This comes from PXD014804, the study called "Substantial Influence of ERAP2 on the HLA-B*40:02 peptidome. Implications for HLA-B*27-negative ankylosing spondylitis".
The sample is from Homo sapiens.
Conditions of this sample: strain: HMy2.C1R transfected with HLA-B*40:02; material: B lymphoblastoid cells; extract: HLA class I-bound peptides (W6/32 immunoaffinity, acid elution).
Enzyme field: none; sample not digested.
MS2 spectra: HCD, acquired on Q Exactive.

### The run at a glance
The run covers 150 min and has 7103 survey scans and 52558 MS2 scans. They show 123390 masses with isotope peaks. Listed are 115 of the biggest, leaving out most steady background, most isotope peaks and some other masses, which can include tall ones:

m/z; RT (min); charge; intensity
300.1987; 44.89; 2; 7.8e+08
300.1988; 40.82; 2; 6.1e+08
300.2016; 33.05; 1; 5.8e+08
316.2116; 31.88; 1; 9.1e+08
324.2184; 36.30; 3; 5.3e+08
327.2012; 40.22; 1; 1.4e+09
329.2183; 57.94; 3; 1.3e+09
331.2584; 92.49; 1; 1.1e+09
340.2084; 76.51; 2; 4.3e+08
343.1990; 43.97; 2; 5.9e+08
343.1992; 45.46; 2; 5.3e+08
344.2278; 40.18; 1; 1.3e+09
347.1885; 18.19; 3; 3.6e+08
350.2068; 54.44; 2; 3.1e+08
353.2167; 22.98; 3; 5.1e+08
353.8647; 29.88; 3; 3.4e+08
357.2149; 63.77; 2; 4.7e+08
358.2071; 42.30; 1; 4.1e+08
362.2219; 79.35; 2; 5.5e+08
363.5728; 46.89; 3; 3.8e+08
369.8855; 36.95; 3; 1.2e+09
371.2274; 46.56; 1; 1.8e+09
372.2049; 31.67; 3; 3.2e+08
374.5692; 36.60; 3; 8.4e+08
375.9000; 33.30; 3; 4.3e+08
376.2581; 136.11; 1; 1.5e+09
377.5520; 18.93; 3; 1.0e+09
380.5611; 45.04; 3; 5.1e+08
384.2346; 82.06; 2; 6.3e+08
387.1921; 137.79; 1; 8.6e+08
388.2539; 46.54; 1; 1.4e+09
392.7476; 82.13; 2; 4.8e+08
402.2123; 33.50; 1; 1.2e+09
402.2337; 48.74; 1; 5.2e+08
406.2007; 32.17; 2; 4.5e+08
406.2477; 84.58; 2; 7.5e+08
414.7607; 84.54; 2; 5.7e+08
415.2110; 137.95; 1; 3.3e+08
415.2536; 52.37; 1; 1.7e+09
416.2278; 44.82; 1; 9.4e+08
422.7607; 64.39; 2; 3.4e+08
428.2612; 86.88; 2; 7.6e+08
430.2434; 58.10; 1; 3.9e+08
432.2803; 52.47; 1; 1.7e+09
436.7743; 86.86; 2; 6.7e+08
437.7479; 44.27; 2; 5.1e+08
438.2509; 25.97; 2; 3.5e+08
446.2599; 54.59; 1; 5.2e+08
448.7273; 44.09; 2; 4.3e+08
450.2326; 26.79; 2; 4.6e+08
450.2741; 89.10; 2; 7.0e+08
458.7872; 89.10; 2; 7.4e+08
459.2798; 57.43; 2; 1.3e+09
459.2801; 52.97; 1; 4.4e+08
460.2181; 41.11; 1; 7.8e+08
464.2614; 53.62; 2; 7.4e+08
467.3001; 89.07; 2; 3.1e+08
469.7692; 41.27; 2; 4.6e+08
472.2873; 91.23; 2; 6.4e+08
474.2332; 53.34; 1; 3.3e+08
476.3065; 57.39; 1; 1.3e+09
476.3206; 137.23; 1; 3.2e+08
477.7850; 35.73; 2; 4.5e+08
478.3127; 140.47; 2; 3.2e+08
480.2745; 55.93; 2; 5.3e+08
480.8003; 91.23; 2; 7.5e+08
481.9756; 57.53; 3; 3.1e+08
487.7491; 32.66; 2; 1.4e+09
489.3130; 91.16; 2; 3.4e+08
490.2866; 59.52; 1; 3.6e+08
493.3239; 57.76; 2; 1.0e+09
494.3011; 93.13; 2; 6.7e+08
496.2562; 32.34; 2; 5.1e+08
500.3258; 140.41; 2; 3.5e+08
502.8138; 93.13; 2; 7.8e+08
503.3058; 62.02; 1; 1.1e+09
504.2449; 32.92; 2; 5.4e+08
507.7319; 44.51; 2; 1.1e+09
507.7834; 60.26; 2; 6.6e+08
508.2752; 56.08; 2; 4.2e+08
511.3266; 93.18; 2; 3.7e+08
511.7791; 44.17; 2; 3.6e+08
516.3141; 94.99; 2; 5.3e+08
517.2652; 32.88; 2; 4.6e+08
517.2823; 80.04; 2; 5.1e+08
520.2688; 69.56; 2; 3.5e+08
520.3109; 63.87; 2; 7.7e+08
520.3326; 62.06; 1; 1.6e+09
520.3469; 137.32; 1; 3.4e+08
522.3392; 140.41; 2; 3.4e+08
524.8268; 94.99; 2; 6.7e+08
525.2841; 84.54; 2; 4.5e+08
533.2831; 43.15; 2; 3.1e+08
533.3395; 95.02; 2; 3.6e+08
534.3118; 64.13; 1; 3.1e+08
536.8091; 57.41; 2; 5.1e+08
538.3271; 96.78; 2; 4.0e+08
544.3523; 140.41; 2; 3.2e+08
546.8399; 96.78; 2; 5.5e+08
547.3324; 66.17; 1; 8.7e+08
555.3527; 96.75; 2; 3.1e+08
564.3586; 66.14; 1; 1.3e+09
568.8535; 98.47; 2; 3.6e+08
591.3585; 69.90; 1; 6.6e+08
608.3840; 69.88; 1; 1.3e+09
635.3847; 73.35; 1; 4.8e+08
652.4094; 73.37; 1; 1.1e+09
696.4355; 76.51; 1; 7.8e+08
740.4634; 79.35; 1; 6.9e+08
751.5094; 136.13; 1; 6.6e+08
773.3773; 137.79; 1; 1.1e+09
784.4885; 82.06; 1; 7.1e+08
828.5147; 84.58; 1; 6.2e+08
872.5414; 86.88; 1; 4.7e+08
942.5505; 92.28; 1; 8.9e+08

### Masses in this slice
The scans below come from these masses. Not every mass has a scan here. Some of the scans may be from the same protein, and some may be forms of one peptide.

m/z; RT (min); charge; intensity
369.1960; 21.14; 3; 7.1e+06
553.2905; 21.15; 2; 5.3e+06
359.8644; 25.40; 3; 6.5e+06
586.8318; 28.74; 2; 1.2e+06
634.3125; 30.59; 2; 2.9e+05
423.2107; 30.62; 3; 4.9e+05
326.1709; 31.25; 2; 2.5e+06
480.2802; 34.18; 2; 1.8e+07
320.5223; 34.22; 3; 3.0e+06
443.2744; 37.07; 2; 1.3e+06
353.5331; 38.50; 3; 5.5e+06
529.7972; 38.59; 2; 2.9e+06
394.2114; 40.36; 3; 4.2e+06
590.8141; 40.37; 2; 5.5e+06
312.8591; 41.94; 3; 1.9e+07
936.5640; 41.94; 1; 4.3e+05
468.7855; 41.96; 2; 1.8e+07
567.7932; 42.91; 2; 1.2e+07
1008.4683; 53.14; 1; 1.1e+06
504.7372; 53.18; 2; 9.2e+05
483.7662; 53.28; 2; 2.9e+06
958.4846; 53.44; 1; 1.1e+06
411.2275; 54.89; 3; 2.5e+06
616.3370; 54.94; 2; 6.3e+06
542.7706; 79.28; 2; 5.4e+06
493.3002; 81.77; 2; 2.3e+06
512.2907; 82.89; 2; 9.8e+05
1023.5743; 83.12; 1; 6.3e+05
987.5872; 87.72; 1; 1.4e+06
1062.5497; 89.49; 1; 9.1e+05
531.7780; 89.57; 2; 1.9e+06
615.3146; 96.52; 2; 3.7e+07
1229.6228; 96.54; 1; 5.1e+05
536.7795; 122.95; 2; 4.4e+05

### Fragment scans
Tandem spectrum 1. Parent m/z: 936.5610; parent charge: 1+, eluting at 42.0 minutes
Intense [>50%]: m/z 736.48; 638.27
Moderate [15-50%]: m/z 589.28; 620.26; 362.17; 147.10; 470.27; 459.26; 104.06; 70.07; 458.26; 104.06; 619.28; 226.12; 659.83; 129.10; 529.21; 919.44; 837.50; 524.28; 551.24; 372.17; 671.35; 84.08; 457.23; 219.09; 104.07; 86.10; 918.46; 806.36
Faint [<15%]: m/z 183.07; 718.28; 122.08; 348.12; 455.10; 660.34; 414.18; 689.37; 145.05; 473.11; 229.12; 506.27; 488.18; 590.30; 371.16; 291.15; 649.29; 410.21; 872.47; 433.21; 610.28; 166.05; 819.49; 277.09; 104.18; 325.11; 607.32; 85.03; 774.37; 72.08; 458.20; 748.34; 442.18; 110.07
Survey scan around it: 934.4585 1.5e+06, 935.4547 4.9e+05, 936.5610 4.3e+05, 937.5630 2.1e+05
Rank 1: AEIRHVLV 98%
Protein: Myosin light polypeptide 6 (MYL6, P60660)
Fragment matches: y6 736.48 | b4 470.27 | b5 607.32 | b7 819.49 | b5-NH3 590.30 | b6-NH3 689.37 | immonium V 72.08 | immonium L/I 86.10 | immonium H 110.07

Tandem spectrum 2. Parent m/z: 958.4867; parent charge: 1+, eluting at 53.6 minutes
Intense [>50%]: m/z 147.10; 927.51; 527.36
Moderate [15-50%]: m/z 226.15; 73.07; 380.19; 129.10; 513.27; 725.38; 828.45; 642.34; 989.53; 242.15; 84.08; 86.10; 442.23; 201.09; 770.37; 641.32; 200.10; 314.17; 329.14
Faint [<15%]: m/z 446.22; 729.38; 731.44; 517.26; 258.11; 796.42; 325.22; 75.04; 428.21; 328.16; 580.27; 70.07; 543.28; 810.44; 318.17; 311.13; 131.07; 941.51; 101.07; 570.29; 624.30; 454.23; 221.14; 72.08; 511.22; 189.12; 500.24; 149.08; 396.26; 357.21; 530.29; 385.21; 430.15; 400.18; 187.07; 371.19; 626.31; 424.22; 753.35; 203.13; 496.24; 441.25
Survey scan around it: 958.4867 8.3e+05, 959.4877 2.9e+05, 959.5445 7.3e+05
Rank 1: AELQAQEGL 99%
Protein: DNA helicase MCM8 (MCM8, Q9UJA3)
Fragment matches: y2 189.12 | y3 318.17 | y4 446.22 | y5 517.26 | b2 201.09 | b3 314.17 | b4 442.23 | b5 513.27 | b6 641.32 | b7 770.37 | y4-H2O 428.21 | y5-NH3 500.24 | b4-H2O 424.22 | b5-NH3 496.24 | b6-NH3 624.30 | b7-NH3 753.35 | internal AQE-H2O 311.13 | internal QAQ 328.16 | internal AQE 329.14 | internal ELQ 371.19 | internal LQAQ 441.25 | immonium L/I 86.10 | immonium Q 101.07

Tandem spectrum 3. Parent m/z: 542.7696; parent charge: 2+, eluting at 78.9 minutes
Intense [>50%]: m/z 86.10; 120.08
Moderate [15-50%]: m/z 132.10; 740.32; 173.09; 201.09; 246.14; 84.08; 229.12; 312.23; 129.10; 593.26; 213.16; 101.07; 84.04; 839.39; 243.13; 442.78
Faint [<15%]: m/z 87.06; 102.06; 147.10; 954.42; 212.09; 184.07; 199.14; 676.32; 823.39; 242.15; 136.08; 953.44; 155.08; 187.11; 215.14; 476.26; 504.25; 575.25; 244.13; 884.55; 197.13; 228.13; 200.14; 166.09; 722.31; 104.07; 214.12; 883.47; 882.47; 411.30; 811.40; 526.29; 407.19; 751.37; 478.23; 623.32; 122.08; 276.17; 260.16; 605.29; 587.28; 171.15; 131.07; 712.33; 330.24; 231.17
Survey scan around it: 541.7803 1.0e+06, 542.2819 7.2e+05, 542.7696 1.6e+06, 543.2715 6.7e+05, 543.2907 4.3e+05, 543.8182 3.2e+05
Rank 1: KDYADFVNL 99%
Protein: Conserved oligomeric Golgi complex subunit 2 (COG2, Q14746)
Fragment matches: y1 132.10 | y2 246.14 | b2 244.13 | b3 407.19 | b4 478.23 | b5 593.26 | b6 740.32 | b7 839.39 | b8 953.44 | y2-H2O 228.13 | y2-NH3 229.12 | y7-H2O 823.39 | b5-H2O 575.25 | b6-H2O 722.31 | a6 712.33 | a7 811.40 | internal VN 214.12 | immonium K-NH3 84.08 | immonium L/I 86.10 | immonium N 87.06 | immonium F 120.08 | immonium Y 136.08

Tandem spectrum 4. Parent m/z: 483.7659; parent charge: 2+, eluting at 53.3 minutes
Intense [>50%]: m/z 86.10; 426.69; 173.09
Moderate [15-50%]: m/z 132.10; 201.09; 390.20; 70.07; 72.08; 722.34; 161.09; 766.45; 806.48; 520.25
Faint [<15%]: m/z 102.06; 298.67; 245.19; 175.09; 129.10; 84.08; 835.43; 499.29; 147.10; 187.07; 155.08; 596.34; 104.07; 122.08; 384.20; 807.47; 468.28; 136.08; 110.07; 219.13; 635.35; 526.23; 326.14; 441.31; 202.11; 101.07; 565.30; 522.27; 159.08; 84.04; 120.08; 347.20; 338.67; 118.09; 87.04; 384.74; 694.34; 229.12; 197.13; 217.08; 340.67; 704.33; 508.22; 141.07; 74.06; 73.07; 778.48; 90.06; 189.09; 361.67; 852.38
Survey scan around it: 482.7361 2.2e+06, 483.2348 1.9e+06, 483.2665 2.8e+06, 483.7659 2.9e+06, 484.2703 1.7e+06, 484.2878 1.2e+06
Rank 1: AETSHPVLL 98%
Protein: Fanconi anemia group A protein (FANCA, O15360)
Fragment matches: y1 132.10 | y2 245.19 | y4 441.31 | y7 766.45 | b2 201.09 | b5 526.23 | b7 722.34 | b7²⁺ 361.67 | b8 835.43 | b5-H2O 508.22 | b7-H2O 704.33 | a2 173.09 | internal TS-CO 161.09 | internal TS 189.09 | internal PV 197.13 | internal TSH 326.14 | immonium P 70.07 | immonium V 72.08 | immonium T 74.06 | immonium E-H2O 84.04 | immonium L/I 86.10 | immonium E 102.06 | immonium H 110.07

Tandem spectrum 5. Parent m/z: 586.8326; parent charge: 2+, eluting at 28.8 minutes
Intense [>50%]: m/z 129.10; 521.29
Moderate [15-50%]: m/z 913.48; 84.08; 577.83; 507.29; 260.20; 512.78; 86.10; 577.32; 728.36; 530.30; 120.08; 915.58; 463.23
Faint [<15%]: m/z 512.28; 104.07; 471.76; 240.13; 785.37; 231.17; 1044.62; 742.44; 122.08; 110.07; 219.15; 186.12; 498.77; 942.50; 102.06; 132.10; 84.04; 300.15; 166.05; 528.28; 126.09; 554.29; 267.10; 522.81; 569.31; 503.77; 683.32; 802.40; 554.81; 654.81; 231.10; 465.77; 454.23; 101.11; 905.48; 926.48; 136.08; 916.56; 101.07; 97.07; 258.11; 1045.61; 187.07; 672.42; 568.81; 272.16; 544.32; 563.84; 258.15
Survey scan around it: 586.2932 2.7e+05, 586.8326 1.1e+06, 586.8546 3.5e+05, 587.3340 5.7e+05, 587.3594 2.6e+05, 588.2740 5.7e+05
Rank 1: RELEAEGKKL 90%
Protein: Macoilin (MACO1, Q8N5G2)
Fragment matches: y1 132.10 | y2 260.20 | b4 528.28 | b6 728.36 | b8 913.48 | b9²⁺ 521.29 | b9-H2O²⁺ 512.28 | b9-NH3²⁺ 512.78 | parent-H2O²⁺ 577.83 | internal AEG 258.11 | immonium E-H2O 84.04 | immonium K-NH3 84.08 | immonium L/I 86.10 | immonium K 101.11 | immonium E 102.06

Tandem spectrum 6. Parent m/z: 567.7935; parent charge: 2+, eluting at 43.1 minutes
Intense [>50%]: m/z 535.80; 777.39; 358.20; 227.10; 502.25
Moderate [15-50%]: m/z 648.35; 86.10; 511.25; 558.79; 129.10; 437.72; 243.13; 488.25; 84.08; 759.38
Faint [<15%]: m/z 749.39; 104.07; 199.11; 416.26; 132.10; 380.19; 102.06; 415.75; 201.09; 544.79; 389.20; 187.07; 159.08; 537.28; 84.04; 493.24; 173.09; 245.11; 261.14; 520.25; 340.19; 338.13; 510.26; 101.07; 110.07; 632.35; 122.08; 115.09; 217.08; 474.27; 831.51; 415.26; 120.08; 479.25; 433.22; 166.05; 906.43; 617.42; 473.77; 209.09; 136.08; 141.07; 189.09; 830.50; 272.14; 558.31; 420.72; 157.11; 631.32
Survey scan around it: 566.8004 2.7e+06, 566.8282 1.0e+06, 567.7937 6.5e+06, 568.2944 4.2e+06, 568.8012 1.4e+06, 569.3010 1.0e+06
Rank 1: REFSKEPEL 99%
Protein: Inner centromere protein (INCENP, Q9NQS7)
Fragment matches: y1 132.10 | y2 261.14 | y3 358.20 | b3 433.22 | b4 520.25 | b5 648.35 | b6 777.39 | b6²⁺ 389.20 | b7²⁺ 437.72 | b8²⁺ 502.25 | y2-H2O 243.13 | y3-H2O 340.19 | b5-NH3 631.32 | b6-H2O 759.38 | b6-H2O²⁺ 380.19 | b8-H2O²⁺ 493.24 | a6 749.39 | parent-H2O²⁺ 558.79 | internal EP-CO 199.11 | internal EP-H2O 209.09 | internal EP 227.10 | immonium E-H2O 84.04 | immonium K-NH3 84.08 | immonium L/I 86.10 | immonium E 102.06 | immonium F 120.08

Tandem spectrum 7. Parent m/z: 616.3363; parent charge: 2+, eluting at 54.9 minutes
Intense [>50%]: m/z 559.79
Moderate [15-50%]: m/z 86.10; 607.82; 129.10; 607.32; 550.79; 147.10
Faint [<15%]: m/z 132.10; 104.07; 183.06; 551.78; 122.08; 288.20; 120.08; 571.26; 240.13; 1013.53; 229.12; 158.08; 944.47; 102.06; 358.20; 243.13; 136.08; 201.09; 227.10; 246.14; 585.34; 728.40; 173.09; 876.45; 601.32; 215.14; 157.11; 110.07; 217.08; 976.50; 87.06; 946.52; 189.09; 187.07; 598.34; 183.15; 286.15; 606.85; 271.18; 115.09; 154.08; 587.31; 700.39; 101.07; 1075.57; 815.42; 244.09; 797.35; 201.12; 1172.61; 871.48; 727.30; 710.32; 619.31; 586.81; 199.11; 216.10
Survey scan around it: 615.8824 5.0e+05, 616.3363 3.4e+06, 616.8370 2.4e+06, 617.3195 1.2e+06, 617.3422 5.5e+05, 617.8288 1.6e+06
Rank 1: RELSEISERL 99%
Protein: Kanadaptin (SLC4A1AP, Q9BWU0)
Fragment matches: y1 132.10 | y2 288.20 | y8 946.52 | y9 1075.57 | b2 286.15 | b6 728.40 | b7 815.42 | b8 944.47 | b9²⁺ 550.79 | y2-NH3 271.18 | parent-H2O²⁺ 607.32 | parent-NH3²⁺ 607.82 | immonium L/I 86.10 | immonium E 102.06
Likely also present: KEFEVKDPEL (2+, m/z 617.32): y3 358.20 | y5 601.32 | y6 700.39 | b7 876.45 | y8 976.50

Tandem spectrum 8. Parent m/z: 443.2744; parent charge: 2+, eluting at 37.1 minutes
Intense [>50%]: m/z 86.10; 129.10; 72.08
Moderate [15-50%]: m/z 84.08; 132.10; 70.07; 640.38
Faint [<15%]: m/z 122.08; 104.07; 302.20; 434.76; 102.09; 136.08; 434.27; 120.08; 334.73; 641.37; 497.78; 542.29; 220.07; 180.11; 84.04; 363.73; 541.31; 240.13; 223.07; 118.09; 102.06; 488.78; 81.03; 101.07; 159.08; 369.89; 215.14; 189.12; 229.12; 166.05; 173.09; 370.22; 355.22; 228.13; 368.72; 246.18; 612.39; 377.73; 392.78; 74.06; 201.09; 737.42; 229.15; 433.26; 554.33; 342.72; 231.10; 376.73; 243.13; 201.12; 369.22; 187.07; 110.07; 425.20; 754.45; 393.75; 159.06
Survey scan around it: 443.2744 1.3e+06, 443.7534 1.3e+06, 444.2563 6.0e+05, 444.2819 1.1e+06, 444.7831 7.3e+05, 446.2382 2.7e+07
Rank 1: KEKAPSII 60%; KEVNLGLL 10%; anything else 30%
The evidence is split between these peptides.
Protein: 26S proteasome regulatory subunit 6A (PSMC3, P17980), if the peptide is right
Fragment matches for the leading candidate: y1 132.10 | b5 554.33 | b6 641.37 | b7 754.45 | b7²⁺ 377.73 | y7-H2O²⁺ 370.22 | b2-H2O 240.13 | b3-NH3 369.22 | b7-NH3 737.42 | b7-H2O²⁺ 368.72 | parent-H2O²⁺ 434.27 | parent-NH3²⁺ 434.76 | immonium P 70.07 | immonium E-H2O 84.04 | immonium K-NH3 84.08 | immonium L/I 86.10 | immonium E 102.06

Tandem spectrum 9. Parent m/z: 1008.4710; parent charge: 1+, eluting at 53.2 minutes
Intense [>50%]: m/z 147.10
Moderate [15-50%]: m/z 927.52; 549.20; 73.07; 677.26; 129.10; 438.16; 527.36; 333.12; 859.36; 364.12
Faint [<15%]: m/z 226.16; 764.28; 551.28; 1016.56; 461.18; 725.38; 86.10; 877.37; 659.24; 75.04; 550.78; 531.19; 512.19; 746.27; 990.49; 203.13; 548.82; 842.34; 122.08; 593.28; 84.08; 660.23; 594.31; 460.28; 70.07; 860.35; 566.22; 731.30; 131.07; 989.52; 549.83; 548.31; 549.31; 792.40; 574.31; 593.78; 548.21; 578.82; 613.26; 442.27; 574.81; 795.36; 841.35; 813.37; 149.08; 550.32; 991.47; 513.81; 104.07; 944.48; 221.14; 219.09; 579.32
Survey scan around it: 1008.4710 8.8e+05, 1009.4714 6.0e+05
Rank 1: SEM(ox)GQQSLL 99%
Protein: Splicing factor 3A subunit 2 (SF3A2, Q15428)
Fragment matches: y4 460.28 | y7 792.40 | b3 364.12 | b5 549.20 | b6 677.26 | b7 764.28 | b8 877.37 | y4-H2O 442.27 | b5-H2O 531.19 | b6-CH4SO 613.26 | b6-H2O 659.24 | b6-NH3 660.23 | b7-H2O 746.27 | b8-CH4SO 813.37 | b8-H2O 859.36 | b8-NH3 860.35 | internal M(ox)GQ 333.12 | internal M(ox)GQQ 461.18 | immonium L/I 86.10

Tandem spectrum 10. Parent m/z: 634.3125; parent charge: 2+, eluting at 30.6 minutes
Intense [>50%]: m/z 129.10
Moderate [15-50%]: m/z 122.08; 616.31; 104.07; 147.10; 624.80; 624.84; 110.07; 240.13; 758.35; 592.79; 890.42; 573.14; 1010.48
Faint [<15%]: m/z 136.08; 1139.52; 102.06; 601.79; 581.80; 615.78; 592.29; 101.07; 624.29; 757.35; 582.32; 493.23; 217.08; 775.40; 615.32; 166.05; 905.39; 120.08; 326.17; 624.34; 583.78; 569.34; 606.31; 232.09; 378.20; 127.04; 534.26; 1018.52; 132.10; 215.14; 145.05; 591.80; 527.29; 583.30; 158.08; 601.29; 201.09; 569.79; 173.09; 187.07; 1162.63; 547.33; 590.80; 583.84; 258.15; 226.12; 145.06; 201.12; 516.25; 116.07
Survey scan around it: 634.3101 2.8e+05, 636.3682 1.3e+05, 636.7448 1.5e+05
Rank 1: KEFEQIDKSGS 99%
Protein: Tyrosine-protein phosphatase non-receptor type 1 (PTPN1, P18031)
Fragment matches: y4 378.20 | y5 493.23 | y6 606.31 | y9 1010.48 | y10 1139.52 | b2 258.15 | b4 534.26 | b6 775.40 | b7 890.42 | b8 1018.52 | y2-H2O 145.06 | y3-H2O 232.09 | b2-H2O 240.13 | b4-H2O 516.25 | immonium Q 101.07 | immonium E 102.06 | immonium F 120.08

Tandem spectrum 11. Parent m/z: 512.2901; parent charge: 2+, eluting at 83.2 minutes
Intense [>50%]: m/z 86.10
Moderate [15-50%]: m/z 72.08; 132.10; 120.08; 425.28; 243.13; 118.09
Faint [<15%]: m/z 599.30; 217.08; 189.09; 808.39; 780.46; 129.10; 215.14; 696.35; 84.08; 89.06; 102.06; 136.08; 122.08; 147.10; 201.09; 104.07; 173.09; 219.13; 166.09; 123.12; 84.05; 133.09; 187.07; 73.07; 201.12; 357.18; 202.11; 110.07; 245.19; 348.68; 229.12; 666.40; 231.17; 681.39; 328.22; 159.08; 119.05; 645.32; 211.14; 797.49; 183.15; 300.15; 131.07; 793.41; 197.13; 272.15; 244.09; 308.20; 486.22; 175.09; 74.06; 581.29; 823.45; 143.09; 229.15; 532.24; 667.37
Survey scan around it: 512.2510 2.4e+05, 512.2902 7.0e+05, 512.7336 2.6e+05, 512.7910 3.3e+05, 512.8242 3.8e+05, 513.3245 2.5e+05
Rank 1: IELNEPPLV 99%
Protein: Proteasome subunit beta type-6 (PSMB6, P28072)
Fragment matches: y1 118.09 | y2 231.17 | y3 328.22 | y4 425.28 | b2 243.13 | b5 599.30 | b6 696.35 | b7 793.41 | b5-H2O 581.29 | a2 215.14 | internal PL-CO 183.15 | internal PL 211.14 | internal NE 244.09 | internal PPL 308.20 | internal ELN 357.18 | internal ELNE 486.22 | immonium V 72.08 | immonium E-H2O 84.05 | immonium L/I 86.10 | immonium E 102.06

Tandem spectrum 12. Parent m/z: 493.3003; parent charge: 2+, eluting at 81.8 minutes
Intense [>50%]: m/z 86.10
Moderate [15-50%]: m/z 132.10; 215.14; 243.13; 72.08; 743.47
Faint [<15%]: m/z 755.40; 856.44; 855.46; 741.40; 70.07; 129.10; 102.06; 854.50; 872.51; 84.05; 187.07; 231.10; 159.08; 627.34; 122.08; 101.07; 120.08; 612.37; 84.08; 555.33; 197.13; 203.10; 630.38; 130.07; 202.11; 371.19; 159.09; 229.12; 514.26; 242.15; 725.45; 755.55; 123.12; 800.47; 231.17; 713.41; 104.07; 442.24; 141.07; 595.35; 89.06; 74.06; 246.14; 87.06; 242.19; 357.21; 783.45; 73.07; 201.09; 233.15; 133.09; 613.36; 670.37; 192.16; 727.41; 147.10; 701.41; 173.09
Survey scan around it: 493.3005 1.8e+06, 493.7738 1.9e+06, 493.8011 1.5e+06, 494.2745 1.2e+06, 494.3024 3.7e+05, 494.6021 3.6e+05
Rank 1: LEIQKELL 75%; LELKLQEL 10%
The evidence is split between these peptides.
Fragment matches for the leading candidate: y1 132.10 | y5 630.38 | y6 743.47 | y7 872.51 | b2 243.13 | b5 612.37 | b7 854.50 | y6-H2O 725.45 | b5-NH3 595.35 | a2 215.14 | internal IQ 242.15 | internal EIQ 371.19 | immonium E-H2O 84.05 | immonium K-NH3 84.08 | immonium L/I 86.10 | immonium Q 101.07 | immonium E 102.06
Likely also present: GEVRIWNL (2+, m/z 493.77): b2 187.07 | y2 246.14 | b4 442.24 | b5 555.33 | y5 701.41 | b6 741.40

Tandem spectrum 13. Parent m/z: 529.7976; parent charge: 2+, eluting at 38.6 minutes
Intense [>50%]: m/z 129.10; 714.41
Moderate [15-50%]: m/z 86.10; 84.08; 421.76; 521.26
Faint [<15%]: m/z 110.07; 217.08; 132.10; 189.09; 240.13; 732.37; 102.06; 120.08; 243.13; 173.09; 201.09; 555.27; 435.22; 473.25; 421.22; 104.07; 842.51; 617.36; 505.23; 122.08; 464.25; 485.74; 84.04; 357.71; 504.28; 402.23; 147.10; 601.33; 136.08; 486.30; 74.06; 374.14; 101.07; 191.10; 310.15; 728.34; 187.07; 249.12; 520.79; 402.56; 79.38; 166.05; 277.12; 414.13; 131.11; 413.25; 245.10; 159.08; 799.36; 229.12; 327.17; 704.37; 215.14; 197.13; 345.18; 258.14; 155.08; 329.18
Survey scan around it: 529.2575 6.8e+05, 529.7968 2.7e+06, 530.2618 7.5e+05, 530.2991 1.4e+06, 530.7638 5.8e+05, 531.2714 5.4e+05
Rank 1: SEKPLSERL 99%
Protein: DNA helicase MCM8 (MCM8, Q9UJA3)
Fragment matches: y1 132.10 | y4 504.28 | y5 617.36 | y6 714.41 | y6²⁺ 357.71 | y7 842.51 | y7²⁺ 421.76 | b2 217.08 | b3 345.18 | b8²⁺ 464.25 | b3-H2O 327.17 | a2 189.09 | parent-H2O²⁺ 520.79 | immonium E-H2O 84.04 | immonium K-NH3 84.08 | immonium L/I 86.10 | immonium E 102.06

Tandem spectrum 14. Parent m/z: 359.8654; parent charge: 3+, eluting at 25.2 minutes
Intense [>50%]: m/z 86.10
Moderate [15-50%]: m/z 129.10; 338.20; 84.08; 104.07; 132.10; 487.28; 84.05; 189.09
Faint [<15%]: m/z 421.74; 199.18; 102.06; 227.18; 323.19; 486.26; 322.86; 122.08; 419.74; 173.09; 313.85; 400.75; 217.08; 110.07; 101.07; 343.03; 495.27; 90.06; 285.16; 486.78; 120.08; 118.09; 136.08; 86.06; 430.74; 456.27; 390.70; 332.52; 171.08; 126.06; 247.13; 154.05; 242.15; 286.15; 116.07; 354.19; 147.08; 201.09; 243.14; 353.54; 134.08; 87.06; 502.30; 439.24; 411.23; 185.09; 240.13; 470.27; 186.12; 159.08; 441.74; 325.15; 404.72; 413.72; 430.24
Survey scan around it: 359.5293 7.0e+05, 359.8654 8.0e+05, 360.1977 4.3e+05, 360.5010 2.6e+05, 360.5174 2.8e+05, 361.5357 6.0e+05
Rank 1: no reliable match

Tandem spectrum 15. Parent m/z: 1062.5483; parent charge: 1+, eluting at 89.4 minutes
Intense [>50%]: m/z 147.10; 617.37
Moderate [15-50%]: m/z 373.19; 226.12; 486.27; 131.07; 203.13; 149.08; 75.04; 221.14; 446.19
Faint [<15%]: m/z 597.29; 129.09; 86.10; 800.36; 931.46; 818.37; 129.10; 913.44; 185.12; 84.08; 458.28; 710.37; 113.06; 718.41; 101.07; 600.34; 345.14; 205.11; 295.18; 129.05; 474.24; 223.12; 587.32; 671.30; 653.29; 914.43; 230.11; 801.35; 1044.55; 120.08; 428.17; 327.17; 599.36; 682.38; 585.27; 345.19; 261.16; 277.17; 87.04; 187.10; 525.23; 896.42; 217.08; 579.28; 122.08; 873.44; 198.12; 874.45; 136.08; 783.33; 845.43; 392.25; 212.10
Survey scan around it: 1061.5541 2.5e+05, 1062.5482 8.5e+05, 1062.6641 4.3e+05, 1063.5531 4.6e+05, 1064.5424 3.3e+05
Rank 1: SEQTPQFLL 99%
Protein: DNA helicase MCM8 (MCM8, Q9UJA3)
Fragment matches: y3 392.25 | y5 617.37 | y6 718.41 | b2 217.08 | b3 345.14 | b4 446.19 | b6 671.30 | b7 818.37 | b8 931.46 | y5-NH3 600.34 | b4-H2O 428.17 | b5-H2O 525.23 | b6-H2O 653.29 | b7-H2O 800.36 | b7-NH3 801.35 | b8-H2O 913.44 | b8-NH3 914.43 | parent-H2O 1044.55 | internal QTP 327.17 | internal PQF 373.19 | internal TPQF 474.24 | internal PQFL 486.27 | immonium L/I 86.10 | immonium Q 101.07 | immonium F 120.08

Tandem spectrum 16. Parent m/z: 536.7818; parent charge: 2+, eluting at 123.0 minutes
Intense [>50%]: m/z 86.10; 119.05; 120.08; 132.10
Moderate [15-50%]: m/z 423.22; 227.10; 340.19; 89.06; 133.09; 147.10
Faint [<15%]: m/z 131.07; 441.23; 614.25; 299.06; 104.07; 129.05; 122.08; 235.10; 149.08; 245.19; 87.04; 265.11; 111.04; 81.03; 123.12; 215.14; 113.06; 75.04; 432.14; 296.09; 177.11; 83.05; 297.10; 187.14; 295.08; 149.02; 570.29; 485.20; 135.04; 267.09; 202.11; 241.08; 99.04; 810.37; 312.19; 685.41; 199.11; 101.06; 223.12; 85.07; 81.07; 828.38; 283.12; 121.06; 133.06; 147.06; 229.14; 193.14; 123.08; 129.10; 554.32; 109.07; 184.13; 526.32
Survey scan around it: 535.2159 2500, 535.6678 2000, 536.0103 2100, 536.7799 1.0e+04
Rank 1: (pyro)-QEFPEITIL 99%
Protein: Uracil phosphoribosyltransferase homolog (UPRT, Q96BW1)
Fragment matches: y1 132.10 | y2 245.19 | y6 685.41 | b2 241.08 | b4 485.20 | b5 614.25 | b7 828.38 | b7-H2O 810.37 | internal PEI 340.19 | internal PEIT 441.23 | internal PEITI 554.32 | immonium L/I 86.10 | immonium F 120.08

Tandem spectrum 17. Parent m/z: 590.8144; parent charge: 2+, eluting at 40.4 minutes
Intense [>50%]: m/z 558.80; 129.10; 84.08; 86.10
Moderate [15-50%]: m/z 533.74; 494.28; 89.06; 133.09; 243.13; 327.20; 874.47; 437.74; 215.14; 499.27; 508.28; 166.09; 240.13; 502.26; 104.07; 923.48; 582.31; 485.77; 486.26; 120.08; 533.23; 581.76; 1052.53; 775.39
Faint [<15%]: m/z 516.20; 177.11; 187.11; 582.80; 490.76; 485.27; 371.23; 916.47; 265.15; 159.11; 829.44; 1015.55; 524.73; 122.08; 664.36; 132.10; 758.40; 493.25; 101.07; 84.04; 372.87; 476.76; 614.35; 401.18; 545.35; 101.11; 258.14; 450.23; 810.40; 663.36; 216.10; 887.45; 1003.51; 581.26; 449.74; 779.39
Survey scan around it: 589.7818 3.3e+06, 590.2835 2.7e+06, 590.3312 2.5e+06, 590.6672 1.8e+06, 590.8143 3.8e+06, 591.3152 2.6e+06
Rank 1: KELDKSQSVF 99%
Protein: Transmembrane protein 214 (TMEM214, Q6NUQ4)
Fragment matches: y1 166.09 | y2 265.15 | y7 810.40 | y8 923.48 | y9 1052.53 | b2 258.14 | b3 371.23 | b4 486.26 | b5 614.35 | b7 829.44 | b8 916.47 | b9 1015.55 | b9²⁺ 508.28 | b2-H2O 240.13 | b8-H2O²⁺ 449.74 | b8-NH3²⁺ 450.23 | b9-H2O²⁺ 499.27 | a1 101.11 | immonium E-H2O 84.04 | immonium K-NH3 84.08 | immonium L/I 86.10 | immonium Q 101.07 | immonium F 120.08

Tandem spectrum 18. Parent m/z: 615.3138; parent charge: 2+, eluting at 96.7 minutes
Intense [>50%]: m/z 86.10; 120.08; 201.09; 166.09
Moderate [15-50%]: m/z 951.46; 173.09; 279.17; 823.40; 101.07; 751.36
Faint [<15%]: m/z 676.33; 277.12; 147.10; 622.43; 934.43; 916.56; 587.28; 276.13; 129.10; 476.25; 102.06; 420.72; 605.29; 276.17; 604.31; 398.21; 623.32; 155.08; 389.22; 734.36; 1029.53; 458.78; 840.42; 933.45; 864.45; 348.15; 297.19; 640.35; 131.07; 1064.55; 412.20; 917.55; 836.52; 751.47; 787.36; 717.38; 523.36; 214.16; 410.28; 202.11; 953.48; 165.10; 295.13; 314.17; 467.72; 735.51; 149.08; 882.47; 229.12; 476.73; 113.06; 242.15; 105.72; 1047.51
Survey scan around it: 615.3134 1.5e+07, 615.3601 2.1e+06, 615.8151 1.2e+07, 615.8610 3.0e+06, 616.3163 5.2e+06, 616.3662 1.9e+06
Rank 1: AEFKEAFQLF 99%
Protein: Myosin light polypeptide 6 (MYL6, P60660)
Fragment matches: y1 166.09 | y2 279.17 | y7 882.47 | y8 1029.53 | b2 201.09 | b3 348.15 | b4 476.25 | b5 605.29 | b6 676.33 | b7 823.40 | b7²⁺ 412.20 | b8 951.46 | b9 1064.55 | y3-H2O 389.22 | y7-H2O 864.45 | b5-H2O 587.28 | b8-H2O 933.45 | b8-NH3 934.43 | b8-NH3²⁺ 467.72 | b9-NH3 1047.51 | a2 173.09 | internal QL-CO 214.16 | internal QL 242.15 | internal FQ 276.13 | internal FK 276.17 | internal EF 277.12 | immonium L/I 86.10 | immonium Q 101.07 | immonium E 102.06 | immonium F 120.08

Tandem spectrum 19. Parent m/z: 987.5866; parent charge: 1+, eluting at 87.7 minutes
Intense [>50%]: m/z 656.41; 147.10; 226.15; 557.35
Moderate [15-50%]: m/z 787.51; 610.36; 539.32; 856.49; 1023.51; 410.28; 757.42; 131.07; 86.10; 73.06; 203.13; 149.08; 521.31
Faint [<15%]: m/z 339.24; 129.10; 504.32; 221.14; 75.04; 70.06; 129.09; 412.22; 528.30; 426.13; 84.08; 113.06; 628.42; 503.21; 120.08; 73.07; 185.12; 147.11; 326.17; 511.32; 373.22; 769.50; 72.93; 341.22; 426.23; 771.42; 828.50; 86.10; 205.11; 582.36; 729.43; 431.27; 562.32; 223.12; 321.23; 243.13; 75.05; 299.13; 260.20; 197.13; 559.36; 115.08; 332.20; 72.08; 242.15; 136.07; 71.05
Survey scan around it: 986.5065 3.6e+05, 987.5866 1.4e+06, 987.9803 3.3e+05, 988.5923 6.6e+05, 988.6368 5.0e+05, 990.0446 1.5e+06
Rank 1: AEPKLAFVI 99%
Protein: Large ribosomal subunit protein uL30 (RPL7, P18124)
Fragment matches: y7 787.51 | b4 426.23 | b5 539.32 | b6 610.36 | b7 757.42 | b8 856.49 | y4-H2O 431.27 | b5-H2O 521.31 | a5 511.32 | a6 582.36 | a7 729.43 | a8 828.50 | internal LAF 332.20 | internal PKL 339.24 | internal PKLA 410.28 | internal PKLAF 557.35 | internal PKLAFV 656.41 | immonium P 70.06 | immonium V 72.08 | immonium K-NH3 84.08 | immonium L/I 86.10 | immonium F 120.08

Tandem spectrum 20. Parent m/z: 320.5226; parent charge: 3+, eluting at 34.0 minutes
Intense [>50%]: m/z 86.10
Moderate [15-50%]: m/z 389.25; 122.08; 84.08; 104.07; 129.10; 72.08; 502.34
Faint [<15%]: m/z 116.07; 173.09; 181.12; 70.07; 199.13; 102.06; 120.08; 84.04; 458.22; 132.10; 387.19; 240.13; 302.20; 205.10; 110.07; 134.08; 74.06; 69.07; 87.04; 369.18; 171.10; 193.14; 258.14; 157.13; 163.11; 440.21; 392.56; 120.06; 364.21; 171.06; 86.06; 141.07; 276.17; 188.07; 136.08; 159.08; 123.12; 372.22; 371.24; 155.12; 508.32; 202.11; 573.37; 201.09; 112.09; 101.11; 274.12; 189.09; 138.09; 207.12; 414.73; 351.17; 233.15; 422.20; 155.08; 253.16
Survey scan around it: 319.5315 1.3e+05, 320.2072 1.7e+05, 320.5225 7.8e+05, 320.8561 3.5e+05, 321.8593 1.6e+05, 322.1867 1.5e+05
Rank 1: KEEAIRTL 99%
Protein: Sperm-associated antigen 5 (SPAG5, Q96R06)
Fragment matches: y1 132.10 | y2 233.15 | y3 389.25 | y4 502.34 | y5 573.37 | b2 258.14 | b3 387.19 | b4 458.22 | b6²⁺ 364.21 | b7²⁺ 414.73 | y3-H2O 371.24 | y3-NH3 372.22 | b2-H2O 240.13 | b3-H2O 369.18 | b4-H2O 440.21 | a1 101.11 | immonium T 74.06 | immonium E-H2O 84.04 | immonium K-NH3 84.08 | immonium L/I 86.10 | immonium E 102.06 | immonium R-NH3 112.09

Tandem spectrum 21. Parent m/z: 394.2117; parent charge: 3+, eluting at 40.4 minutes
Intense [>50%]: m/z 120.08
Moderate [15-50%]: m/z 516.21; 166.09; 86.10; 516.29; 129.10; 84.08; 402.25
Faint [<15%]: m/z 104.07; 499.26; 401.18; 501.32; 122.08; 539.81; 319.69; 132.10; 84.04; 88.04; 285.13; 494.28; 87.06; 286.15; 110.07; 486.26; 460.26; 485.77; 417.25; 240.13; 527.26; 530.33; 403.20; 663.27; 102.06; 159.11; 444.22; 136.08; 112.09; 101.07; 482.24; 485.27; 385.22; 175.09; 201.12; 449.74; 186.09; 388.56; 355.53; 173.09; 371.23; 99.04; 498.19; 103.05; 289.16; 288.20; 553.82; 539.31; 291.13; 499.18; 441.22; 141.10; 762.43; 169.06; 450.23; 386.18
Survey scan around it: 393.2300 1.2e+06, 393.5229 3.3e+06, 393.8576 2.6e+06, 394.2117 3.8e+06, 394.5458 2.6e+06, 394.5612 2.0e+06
Same neutral mass as scan 17, at another charge and at about the same time. Shared peaks include scan 17's b3, b4 and y1.
Rank 1: KELDKSQSVF 90%
Protein: Transmembrane protein 214 (TMEM214, Q6NUQ4)
Fragment matches: y1 166.09 | b3 371.23 | b4 486.26 | b2-H2O 240.13 | b8-H2O²⁺ 449.74 | b8-NH3²⁺ 450.23 | b9-H2O²⁺ 499.26 | immonium E-H2O 84.04 | immonium K-NH3 84.08 | immonium L/I 86.10 | immonium D 88.04 | immonium Q 101.07 | immonium E 102.06 | immonium F 120.08

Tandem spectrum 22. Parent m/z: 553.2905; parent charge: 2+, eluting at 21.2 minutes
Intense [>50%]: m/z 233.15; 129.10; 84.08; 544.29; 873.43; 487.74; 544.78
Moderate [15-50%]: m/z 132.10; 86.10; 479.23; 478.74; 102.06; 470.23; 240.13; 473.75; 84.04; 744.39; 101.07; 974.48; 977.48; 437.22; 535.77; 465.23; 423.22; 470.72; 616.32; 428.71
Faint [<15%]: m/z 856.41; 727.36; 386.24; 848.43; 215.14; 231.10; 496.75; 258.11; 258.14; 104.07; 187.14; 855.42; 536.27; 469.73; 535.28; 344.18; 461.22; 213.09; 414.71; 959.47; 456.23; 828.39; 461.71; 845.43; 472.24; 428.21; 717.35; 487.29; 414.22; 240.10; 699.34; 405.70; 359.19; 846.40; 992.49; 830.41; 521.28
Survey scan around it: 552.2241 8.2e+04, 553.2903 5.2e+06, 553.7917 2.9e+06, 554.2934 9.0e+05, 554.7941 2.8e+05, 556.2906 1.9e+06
Rank 1: KEKTEQETL 99%
Protein: Sperm-associated antigen 5 (SPAG5, Q96R06)
Fragment matches: y1 132.10 | y2 233.15 | y7 848.43 | y8 977.48 | b2 258.14 | b3 386.24 | b4 487.29 | b6 744.39 | b7 873.43 | b7²⁺ 437.22 | b8 974.48 | b8²⁺ 487.74 | y2-H2O 215.14 | y3-H2O 344.18 | y4-H2O 472.24 | y8-H2O 959.47 | b2-H2O 240.13 | b6-NH3 727.36 | b7-H2O 855.42 | b7-NH3 856.41 | b7-H2O²⁺ 428.21 | b7-NH3²⁺ 428.71 | b8-H2O²⁺ 478.74 | b8-NH3²⁺ 479.23 | a7 845.43 | parent-H2O²⁺ 544.29 | parent-NH3²⁺ 544.78 | internal TE-H2O 213.09 | internal TE 231.10 | internal EQ-H2O 240.10 | internal EQ 258.11 | internal EKT 359.19 | immonium E-H2O 84.04 | immonium K-NH3 84.08 | immonium L/I 86.10 | immonium Q 101.07 | immonium E 102.06

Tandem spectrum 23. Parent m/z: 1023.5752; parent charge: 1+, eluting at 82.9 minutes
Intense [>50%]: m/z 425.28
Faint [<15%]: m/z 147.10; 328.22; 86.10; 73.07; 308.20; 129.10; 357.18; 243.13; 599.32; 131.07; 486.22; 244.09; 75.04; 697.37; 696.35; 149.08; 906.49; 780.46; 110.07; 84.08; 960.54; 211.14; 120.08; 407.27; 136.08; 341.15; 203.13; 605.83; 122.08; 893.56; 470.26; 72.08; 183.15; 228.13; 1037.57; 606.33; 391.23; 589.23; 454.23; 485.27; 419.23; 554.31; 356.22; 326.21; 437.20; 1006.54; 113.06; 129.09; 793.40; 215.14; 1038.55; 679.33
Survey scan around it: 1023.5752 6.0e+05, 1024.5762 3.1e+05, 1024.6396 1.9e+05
The same neutral mass as scan 11, in a different charge state and at about the same time. The peaks in common include scan 11's b2, b5, b6, b7, y3 and y4.
Rank 1: IELNEPPLV 99%
Protein: Proteasome subunit beta type-6 (PSMB6, P28072)
Fragment matches: y3 328.22 | y4 425.28 | y5 554.31 | b2 243.13 | b3 356.22 | b4 470.26 | b5 599.32 | b6 696.35 | b7 793.40 | b8 906.49 | y4-H2O 407.27 | b6-NH3 679.33 | a2 215.14 | parent-NH3 1006.54 | internal PL-CO 183.15 | internal PL 211.14 | internal LN 228.13 | internal NE 244.09 | internal PPL 308.20 | internal NEP 341.15 | internal ELN 357.18 | internal LNEP 454.23 | internal ELNE 486.22 | immonium V 72.08 | immonium L/I 86.10

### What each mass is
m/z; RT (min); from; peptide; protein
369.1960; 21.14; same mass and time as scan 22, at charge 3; KEKTEQETL; SPAG5
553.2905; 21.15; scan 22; KEKTEQETL; SPAG5
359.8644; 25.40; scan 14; unassigned; -
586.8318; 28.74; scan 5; RELEAEGKKL; MACO1
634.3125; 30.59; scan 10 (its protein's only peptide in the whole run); KEFEQIDKSGS; PTPN1 (rests on one peptide)
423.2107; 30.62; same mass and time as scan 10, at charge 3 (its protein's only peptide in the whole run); KEFEQIDKSGS; PTPN1 (rests on one peptide)
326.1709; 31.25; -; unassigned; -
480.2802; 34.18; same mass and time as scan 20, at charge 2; KEEAIRTL; SPAG5
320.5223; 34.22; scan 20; KEEAIRTL; SPAG5
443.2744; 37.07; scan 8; KEKAPSII (uncertain); PSMC3, if the peptide is right
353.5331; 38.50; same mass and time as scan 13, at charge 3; SEKPLSERL; MCM8
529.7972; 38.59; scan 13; SEKPLSERL; MCM8
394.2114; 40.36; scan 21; KELDKSQSVF; TMEM214
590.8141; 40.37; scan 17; KELDKSQSVF; TMEM214
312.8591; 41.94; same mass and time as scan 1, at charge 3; AEIRHVLV; MYL6
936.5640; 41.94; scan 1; AEIRHVLV; MYL6
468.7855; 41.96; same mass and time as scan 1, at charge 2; AEIRHVLV; MYL6
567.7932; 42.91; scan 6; REFSKEPEL; INCENP
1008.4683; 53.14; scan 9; SEM(ox)GQQSLL; SF3A2
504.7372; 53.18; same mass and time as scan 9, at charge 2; SEM(ox)GQQSLL; SF3A2
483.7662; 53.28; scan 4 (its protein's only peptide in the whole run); AETSHPVLL; FANCA (rests on one peptide)
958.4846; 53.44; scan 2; AELQAQEGL; MCM8
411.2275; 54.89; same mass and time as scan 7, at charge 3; RELSEISERL; SLC4A1AP
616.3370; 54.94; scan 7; RELSEISERL; SLC4A1AP
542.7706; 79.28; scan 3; KDYADFVNL; COG2
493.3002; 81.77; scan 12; LEIQKELL (uncertain); -
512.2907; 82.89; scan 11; IELNEPPLV; PSMB6
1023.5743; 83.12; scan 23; IELNEPPLV; PSMB6
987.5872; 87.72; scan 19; AEPKLAFVI; RPL7
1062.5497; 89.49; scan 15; SEQTPQFLL; MCM8
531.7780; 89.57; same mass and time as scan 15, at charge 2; SEQTPQFLL; MCM8
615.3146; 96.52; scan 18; AEFKEAFQLF; MYL6
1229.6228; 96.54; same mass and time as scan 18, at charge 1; AEFKEAFQLF; MYL6
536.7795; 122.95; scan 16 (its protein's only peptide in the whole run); (pyro)-QEFPEITIL; UPRT (rests on one peptide)

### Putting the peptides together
- Scans 1 and 18: 2 peptides of Myosin light polypeptide 6 (MYL6, P60660). These scans cover residues 10-19 and 107-114 of its 151 residues.
- Scans 2, 13 and 15: 3 peptides of DNA helicase MCM8 (MCM8, Q9UJA3). These scans cover residues 49-57, 173-181 and 642-650 of its 840 residues.
- Scans 20 and 22: 2 peptides of Sperm-associated antigen 5 (SPAG5, Q96R06). These scans cover residues 893-901 and 991-998 of its 1193 residues.